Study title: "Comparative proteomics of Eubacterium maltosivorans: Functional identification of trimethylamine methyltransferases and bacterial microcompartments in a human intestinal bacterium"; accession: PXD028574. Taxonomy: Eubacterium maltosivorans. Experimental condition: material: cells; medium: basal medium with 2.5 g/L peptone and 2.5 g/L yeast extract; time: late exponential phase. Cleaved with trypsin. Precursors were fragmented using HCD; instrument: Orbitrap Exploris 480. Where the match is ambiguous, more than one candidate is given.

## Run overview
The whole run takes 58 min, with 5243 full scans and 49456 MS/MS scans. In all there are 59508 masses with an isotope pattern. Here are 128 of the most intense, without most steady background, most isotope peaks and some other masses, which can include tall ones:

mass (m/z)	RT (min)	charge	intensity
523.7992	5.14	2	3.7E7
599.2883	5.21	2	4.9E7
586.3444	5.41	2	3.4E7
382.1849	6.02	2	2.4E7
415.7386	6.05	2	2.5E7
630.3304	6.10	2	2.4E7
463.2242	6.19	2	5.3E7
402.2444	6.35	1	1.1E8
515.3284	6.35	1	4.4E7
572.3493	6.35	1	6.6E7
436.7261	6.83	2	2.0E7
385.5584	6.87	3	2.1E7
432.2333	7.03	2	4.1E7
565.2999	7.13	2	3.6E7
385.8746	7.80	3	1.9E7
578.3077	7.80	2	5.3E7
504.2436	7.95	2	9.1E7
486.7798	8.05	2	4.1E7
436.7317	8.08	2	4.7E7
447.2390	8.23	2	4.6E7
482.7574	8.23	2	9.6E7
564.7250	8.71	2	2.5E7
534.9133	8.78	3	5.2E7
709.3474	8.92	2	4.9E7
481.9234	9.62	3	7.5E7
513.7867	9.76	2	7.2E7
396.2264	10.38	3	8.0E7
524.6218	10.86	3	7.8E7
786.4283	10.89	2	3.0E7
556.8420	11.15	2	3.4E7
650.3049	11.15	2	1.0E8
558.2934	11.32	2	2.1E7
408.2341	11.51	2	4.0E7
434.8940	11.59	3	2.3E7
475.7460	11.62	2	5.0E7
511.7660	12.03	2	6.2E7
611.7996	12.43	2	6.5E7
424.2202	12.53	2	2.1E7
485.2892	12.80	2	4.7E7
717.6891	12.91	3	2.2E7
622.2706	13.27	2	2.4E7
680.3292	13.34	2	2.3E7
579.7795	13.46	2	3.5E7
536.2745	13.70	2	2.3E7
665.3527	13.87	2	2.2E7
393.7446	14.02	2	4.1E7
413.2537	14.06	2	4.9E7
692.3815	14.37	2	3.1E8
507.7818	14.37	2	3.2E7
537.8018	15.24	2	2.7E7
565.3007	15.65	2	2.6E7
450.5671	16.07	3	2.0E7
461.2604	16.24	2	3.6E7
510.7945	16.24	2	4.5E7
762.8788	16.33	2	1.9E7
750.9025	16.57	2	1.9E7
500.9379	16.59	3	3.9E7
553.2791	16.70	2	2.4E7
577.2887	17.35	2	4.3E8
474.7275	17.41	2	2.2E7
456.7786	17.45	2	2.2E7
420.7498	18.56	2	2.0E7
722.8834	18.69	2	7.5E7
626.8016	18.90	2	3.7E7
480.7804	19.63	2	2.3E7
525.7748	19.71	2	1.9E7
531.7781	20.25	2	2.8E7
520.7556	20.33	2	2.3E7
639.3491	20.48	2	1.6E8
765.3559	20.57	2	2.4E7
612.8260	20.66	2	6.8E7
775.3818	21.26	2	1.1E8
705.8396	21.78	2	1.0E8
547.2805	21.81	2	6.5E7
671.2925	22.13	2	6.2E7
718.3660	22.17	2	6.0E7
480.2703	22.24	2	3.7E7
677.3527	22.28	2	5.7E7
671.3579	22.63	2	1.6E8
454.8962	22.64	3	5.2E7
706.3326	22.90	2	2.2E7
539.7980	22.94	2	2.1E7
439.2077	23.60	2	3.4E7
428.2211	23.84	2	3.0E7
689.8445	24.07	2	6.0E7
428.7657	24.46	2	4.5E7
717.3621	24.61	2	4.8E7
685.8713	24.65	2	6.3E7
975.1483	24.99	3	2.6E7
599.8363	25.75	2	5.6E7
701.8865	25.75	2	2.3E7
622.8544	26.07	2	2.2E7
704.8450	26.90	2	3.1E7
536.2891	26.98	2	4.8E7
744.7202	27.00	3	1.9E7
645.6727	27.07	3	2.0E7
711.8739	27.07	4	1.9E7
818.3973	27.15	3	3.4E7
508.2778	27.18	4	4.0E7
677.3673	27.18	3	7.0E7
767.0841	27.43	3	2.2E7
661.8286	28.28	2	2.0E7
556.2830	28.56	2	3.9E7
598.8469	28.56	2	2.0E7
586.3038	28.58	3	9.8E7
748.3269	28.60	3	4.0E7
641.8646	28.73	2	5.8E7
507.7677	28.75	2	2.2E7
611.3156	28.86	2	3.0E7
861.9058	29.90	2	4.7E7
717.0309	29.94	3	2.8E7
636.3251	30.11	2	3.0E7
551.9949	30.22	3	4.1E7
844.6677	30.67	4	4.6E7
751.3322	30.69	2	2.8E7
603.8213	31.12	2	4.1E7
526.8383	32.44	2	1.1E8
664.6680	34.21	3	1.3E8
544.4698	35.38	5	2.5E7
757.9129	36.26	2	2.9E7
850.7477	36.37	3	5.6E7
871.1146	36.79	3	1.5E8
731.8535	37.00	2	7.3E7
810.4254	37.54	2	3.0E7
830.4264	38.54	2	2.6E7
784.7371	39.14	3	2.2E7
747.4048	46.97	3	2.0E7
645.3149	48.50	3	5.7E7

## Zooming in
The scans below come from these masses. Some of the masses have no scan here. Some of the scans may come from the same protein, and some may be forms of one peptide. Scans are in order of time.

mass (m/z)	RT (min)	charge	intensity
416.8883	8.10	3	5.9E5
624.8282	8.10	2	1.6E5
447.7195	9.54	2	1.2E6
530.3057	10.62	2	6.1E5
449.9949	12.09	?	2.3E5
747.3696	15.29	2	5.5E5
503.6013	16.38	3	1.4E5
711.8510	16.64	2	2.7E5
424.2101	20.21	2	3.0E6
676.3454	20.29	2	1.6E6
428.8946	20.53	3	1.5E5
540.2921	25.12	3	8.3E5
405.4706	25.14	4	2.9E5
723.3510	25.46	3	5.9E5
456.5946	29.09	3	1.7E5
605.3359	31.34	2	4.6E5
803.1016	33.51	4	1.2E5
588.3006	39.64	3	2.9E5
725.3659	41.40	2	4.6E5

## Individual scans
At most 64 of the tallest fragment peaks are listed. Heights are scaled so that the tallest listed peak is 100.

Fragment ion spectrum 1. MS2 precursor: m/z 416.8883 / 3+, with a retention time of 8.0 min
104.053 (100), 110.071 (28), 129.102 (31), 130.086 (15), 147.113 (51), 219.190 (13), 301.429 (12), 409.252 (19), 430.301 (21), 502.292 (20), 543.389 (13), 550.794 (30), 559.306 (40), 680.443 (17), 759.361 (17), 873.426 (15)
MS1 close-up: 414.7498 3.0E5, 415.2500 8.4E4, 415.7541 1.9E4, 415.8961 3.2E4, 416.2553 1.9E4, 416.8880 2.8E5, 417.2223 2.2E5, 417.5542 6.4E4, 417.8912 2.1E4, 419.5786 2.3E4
Peptide: MNGEHHIALVK
Assignment confidence: secure
Peaks accounted for:
- 104.053: immonium M
- 110.071: immonium H
- 129.102: y1-H2O
- 130.086: y1-NH3
- 147.113: y1
- 409.252: y7 2+
- 430.301: y4
- 502.292: y9 2+
- 543.389: y5
- 550.794: y10-NH3 2+
- 559.306: y10 2+
- 680.443: y6

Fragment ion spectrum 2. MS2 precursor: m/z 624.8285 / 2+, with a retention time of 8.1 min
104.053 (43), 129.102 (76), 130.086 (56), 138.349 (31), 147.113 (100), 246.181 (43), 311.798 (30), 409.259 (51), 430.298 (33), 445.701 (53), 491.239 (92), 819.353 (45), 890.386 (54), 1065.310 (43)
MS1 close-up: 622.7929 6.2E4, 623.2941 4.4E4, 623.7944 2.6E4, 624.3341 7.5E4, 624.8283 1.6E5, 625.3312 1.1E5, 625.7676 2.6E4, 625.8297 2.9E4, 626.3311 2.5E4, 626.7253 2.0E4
Same neutral mass as scan 1, at another charge and at about the same time. Recurring here: scan 1's y1, y4 and y7 2+.
Peptide: MNGEHHIALVK
Assignment confidence: secure
Peaks accounted for:
- 104.053: immonium M
- 129.102: y1-H2O
- 130.086: y1-NH3
- 147.113: y1
- 246.181: y2
- 409.259: y7 2+
- 430.298: y4
- 445.701: b8 2+
- 819.353: b7
- 890.386: b8

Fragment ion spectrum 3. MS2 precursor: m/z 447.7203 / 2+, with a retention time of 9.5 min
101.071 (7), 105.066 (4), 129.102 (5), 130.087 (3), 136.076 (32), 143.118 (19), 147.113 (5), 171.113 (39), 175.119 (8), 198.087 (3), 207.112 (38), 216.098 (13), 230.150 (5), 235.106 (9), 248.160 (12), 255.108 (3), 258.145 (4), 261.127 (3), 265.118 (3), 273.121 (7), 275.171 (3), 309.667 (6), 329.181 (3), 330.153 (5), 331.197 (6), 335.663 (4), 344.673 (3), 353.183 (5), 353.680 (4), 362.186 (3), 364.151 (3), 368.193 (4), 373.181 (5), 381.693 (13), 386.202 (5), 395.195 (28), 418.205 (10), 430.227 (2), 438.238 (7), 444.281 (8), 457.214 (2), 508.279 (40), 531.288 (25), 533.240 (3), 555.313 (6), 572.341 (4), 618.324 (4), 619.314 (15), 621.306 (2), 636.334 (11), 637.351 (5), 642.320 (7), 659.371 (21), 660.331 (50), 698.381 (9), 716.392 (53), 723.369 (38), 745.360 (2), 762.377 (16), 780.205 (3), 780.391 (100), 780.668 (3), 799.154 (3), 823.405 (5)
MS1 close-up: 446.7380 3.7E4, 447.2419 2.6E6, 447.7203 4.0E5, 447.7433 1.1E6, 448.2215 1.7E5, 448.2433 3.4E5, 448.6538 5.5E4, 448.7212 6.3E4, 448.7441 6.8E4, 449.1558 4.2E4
Peptide: AYELQDR
Assignment confidence: favoured
Peaks accounted for:
- 101.071: immonium Q
- 136.076: immonium Y
- 175.119: y1
- 207.112: a2
- 235.106: b2
- 273.121: y2-NH3
- 364.151: b3
- 418.205: y3
- 531.288: y4
- 642.320: y5-H2O
- 660.331: y5
Likely also present: LGSQIM(+15.99)TK (2+), giving y1 147.113, b2 171.113, y2 248.160, b3 258.145, b4 386.202, y3 395.195, y4 508.279, y6 723.369, y7 780.391

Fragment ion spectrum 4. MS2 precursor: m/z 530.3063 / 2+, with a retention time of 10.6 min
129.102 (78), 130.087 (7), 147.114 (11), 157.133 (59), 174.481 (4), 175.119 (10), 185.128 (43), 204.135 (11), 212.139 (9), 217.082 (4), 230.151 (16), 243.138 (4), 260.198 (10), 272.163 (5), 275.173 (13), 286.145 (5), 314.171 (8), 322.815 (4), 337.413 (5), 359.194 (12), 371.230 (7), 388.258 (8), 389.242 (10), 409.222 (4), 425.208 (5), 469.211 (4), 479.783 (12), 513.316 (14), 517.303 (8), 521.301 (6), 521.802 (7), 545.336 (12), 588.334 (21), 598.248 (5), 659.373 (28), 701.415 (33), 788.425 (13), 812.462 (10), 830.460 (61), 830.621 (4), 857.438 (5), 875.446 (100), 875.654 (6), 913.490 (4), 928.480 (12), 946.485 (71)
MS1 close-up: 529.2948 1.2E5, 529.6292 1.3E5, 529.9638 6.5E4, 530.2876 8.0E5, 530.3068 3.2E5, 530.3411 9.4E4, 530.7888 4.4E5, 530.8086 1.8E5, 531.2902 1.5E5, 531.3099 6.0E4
Peptide: TKELAELAGK
Assignment confidence: secure
Peaks accounted for:
- 129.102: y1-H2O
- 130.087: y1-NH3
- 147.114: y1
- 204.135: y2
- 212.139: b2-H2O
- 230.151: b2
- 272.163: b5 2+
- 275.173: y3
- 314.171: int. ELA
- 359.194: b3
- 371.230: y4-NH3
- 388.258: y4
- 479.783: y9 2+
- 517.303: y5
- 521.301: prec-H2O 2+
- 521.802: prec-NH3 2+
- 588.334: y6
- 701.415: y7
- 812.462: y8-H2O
- 830.460: y8
- 913.490: b9

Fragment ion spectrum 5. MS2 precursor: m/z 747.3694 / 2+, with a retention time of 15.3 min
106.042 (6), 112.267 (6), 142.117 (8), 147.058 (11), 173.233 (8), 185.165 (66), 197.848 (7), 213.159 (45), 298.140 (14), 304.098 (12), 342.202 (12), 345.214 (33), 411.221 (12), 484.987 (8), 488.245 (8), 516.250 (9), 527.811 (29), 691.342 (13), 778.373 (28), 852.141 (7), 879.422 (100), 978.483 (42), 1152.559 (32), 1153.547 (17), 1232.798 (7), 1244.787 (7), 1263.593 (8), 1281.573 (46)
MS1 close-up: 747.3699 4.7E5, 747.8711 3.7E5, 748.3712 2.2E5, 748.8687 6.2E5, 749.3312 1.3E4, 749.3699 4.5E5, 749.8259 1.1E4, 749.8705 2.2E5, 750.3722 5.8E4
Peptide: LVEC(+71.04)VTSTNMPTK
Assignment confidence: probable
Peaks accounted for:
- 185.165: a2
- 213.159: b2
- 342.202: b3
- 345.214: y3
- 516.250: b4
- 691.342: y6
- 778.373: y7
- 879.422: y8
- 978.483: y9
- 1281.573: y11

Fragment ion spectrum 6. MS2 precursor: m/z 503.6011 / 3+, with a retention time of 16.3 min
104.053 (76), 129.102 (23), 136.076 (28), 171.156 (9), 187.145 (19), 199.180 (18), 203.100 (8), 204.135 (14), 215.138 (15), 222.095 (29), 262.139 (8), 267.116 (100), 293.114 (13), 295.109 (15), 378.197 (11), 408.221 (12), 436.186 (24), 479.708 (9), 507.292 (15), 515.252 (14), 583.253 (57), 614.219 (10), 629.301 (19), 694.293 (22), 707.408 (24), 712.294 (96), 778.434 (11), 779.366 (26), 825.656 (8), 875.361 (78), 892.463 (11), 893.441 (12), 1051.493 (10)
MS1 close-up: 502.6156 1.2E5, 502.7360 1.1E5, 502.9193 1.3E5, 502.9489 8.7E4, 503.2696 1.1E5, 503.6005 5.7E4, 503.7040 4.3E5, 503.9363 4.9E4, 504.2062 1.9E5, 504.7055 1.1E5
Peptide: RAGTENTASIVGFGK as its M+1 isotope
Assignment confidence: probable
Peaks accounted for:
- 129.102: y1-H2O
- 204.135: y2
- 408.221: y4
- 507.292: y5
- 515.252: b5
- 629.301: b6
- 707.408: y7
- 778.434: y8

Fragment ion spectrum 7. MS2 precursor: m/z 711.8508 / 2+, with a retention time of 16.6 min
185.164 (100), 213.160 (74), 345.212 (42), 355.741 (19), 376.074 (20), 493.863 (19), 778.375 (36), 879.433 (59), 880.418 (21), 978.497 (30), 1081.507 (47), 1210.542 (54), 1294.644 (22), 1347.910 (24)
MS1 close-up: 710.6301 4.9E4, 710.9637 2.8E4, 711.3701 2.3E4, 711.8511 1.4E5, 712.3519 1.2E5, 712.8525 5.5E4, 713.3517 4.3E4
Relative to scan 5, the neutral mass is about 71.04 Da lighter. The peaks in common include scan 5's b2, y3, y7, y8 and y9. Shifted by that mass: scan 5's y11 to 1210.542.
Peptide: LVECVTSTNMPTK
Assignment confidence: secure
Peaks accounted for:
- 185.164: a2
- 213.160: b2
- 345.212: y3
- 778.375: y7
- 879.433: y8
- 978.497: y9
- 1081.507: y10
- 1210.542: y11

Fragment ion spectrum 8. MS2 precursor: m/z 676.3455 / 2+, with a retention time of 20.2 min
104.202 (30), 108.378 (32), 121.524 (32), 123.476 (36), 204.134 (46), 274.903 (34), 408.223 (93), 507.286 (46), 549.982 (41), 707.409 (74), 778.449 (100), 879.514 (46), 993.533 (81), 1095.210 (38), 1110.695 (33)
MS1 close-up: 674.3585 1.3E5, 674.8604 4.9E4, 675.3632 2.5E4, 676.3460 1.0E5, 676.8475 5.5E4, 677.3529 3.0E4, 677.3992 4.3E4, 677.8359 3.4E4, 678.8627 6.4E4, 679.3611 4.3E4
Peptide: AGTENTASIVGFGK
Assignment confidence: probable
Peaks accounted for:
- 204.134: y2
- 408.223: y4
- 507.286: y5
- 707.409: y7
- 778.449: y8
- 993.533: y10

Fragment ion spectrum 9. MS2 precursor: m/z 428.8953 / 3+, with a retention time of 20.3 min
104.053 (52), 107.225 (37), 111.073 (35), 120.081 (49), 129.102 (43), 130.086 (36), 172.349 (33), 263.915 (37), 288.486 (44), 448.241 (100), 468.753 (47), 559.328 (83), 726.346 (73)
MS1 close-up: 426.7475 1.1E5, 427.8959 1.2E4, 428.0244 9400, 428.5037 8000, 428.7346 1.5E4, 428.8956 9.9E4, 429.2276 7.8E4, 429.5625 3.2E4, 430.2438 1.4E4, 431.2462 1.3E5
Peptide: RPGHMFPLMAK
Assignment confidence: probable
Peaks accounted for:
- 104.053: immonium M
- 120.081: immonium F
- 129.102: y1-H2O
- 130.086: y1-NH3
- 448.241: b4
- 468.753: b8 2+
- 559.328: y5
- 726.346: b6

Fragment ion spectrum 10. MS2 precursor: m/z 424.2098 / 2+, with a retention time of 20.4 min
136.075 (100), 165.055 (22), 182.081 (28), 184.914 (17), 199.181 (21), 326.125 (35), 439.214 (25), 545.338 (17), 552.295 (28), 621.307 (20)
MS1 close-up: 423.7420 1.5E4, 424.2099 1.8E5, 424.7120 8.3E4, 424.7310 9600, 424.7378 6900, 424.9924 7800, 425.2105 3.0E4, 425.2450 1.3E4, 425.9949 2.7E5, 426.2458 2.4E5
Peptide: MGHLLNY
Assignment confidence: secure
Peaks accounted for:
- 136.075: immonium Y
- 182.081: y1
- 326.125: b3
- 439.214: b4
- 552.295: b5

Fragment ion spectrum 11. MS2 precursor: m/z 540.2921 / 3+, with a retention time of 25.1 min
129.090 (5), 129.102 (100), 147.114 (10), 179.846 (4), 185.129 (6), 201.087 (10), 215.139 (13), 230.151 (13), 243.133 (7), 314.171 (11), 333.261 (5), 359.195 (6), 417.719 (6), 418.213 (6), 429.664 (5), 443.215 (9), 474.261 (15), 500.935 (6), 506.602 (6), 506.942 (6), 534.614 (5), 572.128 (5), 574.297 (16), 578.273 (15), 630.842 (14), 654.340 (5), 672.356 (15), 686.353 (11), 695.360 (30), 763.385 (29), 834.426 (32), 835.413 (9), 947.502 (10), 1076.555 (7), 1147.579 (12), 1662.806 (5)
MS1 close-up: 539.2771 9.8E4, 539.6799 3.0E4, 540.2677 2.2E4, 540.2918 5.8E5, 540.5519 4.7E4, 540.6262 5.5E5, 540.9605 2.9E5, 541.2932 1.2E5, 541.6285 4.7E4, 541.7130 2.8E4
Relative to scan 4, this peptide measures about 559.26 Da heavier. The peaks in common include scan 4's b2, b3 and y1. Shifted by that mass: that scan's y2 to 763.385 (y6 here), y3 to 834.426 (y7 here), y4 to 947.502 (y8 here), y5 to 1076.555 (y9 here), y6 to 1147.579 (y10 here).
Peptide: TKELAELAGKWNMK
Assignment confidence: secure
Peaks accounted for:
- 129.102: y1-H2O
- 147.114: y1
- 185.129: int. LA
- 201.087: int. AE
- 215.139: int. EL-CO
- 230.151: b2
- 243.133: int. EL
- 314.171: int. ELA
- 359.195: b3
- 417.719: y7 2+
- 443.215: int. ELAE
- 474.261: y8 2+
- 534.614: prec-NH3 3+
- 574.297: y10 2+
- 578.273: y4
- 630.842: y11 2+
- 654.340: b6-H2O
- 672.356: b6
- 686.353: y12-H2O 2+
- 695.360: y12 2+
- 763.385: y6
- 834.426: y7
- 947.502: y8
- 1076.555: y9
- 1147.579: y10

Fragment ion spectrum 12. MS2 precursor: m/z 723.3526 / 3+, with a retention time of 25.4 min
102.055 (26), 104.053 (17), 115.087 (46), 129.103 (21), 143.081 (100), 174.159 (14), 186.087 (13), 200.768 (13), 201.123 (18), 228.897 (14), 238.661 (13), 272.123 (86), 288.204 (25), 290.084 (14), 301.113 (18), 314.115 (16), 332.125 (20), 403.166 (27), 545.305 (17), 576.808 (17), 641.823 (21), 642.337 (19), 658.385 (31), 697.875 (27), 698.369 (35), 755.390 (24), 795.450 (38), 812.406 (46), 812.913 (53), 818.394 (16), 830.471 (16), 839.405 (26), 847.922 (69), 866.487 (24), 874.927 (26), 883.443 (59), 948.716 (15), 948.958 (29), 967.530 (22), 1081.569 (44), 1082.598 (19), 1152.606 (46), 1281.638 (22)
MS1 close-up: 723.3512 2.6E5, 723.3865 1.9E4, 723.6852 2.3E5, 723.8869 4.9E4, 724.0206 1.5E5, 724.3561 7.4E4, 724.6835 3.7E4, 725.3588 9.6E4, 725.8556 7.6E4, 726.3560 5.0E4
Peptide: AAEMAANDLEANTAHLQELR
Assignment confidence: secure
Peaks accounted for:
- 102.055: immonium E
- 104.053: immonium M
- 115.087: a2
- 143.081: b2
- 186.087: int. AN
- 272.123: b3
- 288.204: y2
- 301.113: int. AND
- 314.115: int. AEM-H2O
- 332.125: int. AEM
- 403.166: b4
- 545.305: y4
- 576.808: y10 2+
- 658.385: y5
- 697.875: y12 2+
- 755.390: y13 2+
- 795.450: y6
- 812.406: y14 2+
- 812.913: y14 2+ M+1
- 839.405: y15-NH3 2+
- 847.922: y15 2+
- 866.487: y7
- 874.927: y16-NH3 2+
- 883.443: y16 2+
- 948.958: y17 2+
- 967.530: y8
- 1081.569: y9
- 1152.606: y10
- 1281.638: y11

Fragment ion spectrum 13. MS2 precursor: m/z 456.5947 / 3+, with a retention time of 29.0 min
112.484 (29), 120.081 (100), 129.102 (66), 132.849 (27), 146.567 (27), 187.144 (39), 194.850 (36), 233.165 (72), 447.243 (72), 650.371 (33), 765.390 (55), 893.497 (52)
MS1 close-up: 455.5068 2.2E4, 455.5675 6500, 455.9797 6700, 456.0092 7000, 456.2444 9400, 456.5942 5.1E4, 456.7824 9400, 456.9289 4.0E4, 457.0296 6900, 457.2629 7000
Peptide: FITIKDLQAYR
Assignment confidence: probable
Peaks accounted for:
- 120.081: immonium F
- 233.165: a2
- 447.243: y7 2+
- 650.371: y5
- 765.390: y6
- 893.497: y7

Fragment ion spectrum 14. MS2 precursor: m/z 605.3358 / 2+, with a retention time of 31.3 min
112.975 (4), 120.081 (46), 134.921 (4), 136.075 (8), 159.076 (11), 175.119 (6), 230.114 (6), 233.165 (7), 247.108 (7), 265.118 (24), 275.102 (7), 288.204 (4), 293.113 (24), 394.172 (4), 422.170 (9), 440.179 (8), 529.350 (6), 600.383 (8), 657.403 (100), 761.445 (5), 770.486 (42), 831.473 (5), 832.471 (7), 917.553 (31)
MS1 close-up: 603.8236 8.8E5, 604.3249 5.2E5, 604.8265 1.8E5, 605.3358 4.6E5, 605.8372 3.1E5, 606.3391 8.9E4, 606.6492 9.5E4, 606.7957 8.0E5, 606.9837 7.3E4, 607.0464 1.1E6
Peptide: EYFIGAQILR
Assignment confidence: secure
Peaks accounted for:
- 120.081: immonium F
- 136.075: immonium Y
- 175.119: y1
- 265.118: a2
- 275.102: b2-H2O
- 288.204: y2
- 293.113: b2
- 422.170: b3-H2O
- 440.179: b3
- 529.350: y4
- 600.383: y5
- 657.403: y6
- 770.486: y7
- 917.553: y8

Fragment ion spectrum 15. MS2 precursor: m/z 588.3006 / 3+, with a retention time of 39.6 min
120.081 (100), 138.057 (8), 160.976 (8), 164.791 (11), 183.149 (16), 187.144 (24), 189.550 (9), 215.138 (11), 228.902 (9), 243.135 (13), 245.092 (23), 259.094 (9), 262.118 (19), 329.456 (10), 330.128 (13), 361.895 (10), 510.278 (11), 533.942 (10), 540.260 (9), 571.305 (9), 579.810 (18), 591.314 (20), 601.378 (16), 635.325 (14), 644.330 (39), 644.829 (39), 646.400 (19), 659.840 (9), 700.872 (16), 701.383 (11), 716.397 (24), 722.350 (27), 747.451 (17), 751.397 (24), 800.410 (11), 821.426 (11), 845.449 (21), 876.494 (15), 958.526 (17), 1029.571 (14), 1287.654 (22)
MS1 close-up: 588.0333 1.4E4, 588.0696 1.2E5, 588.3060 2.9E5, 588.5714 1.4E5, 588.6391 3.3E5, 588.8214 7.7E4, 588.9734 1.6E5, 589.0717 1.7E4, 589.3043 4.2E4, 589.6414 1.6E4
Peptide: FNTIEEALEDLRQGK
Assignment confidence: secure
Peaks accounted for:
- 120.081: immonium F
- 187.144: int. TI-CO
- 215.138: int. TI
- 243.135: int. IE
- 245.092: b2-NH3
- 259.094: int. EE
- 262.118: b2
- 330.128: int. EEA
- 579.810: y10 2+
- 601.378: y5
- 635.325: y11-H2O 2+
- 644.330: y11 2+
- 644.829: y11 2+ M+1
- 700.872: y12 2+
- 751.397: y13 2+
- 845.449: y7
- 958.526: y8
- 1029.571: y9
- 1287.654: y11

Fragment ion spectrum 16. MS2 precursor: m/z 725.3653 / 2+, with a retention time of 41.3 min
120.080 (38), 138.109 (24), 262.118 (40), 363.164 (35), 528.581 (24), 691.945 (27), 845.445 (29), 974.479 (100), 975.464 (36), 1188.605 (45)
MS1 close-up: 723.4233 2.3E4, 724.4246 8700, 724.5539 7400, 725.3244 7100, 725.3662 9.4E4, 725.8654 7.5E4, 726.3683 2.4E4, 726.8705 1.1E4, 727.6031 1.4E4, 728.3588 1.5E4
Peptide: FNTIEEALEDLR
Assignment confidence: probable
Peaks accounted for:
- 120.080: immonium F
- 262.118: b2
- 363.164: b3
- 974.479: y8
- 1188.605: y10

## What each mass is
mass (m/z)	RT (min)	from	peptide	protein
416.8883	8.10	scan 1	MNGEHHIALVK	ribBA
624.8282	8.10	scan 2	MNGEHHIALVK	ribBA
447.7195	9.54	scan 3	AYELQDR (uncertain)	ribBA, if the peptide is right
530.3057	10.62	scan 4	TKELAELAGK	ribBA
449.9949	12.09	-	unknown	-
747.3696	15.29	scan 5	LVEC(+71.04)VTSTNMPTK	ribBA
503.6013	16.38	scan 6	RAGTENTASIVGFGK as its M+1 isotope	nifS
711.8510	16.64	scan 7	LVECVTSTNMPTK	ribBA
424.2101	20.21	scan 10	MGHLLNY	ribBA
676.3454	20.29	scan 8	AGTENTASIVGFGK	nifS
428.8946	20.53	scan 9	RPGHMFPLMAK	ribBA
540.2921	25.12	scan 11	TKELAELAGKWNMK	ribBA
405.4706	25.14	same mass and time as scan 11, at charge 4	TKELAELAGKWNMK	ribBA
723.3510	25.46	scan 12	AAEMAANDLEANTAHLQELR	nifS
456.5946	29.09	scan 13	FITIKDLQAYR	ribBA
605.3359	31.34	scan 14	EYFIGAQILR	ribBA
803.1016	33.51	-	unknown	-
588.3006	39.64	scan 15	FNTIEEALEDLRQGK	ribBA
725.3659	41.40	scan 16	FNTIEEALEDLR	ribBA

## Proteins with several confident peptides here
- Scans 1, 2, 4, 5, 7, 9, 10, 11, 13, 14, 15 and 16: 10 peptides of Riboflavin biosynthesis protein RibBA (ribBA, A0A4P9C723). These scans cover residues 4-18, 123-133, 175-199, 205-217, 230-240, 332-341 and 393-399 of its 399 residues. Scan 3 may belong here too.
- Scans 6, 8 and 12: 3 peptides of Cysteine desulfurase IscS (nifS, A0A4V1GLZ0). These scans cover residues 234-268 of its 402 residues.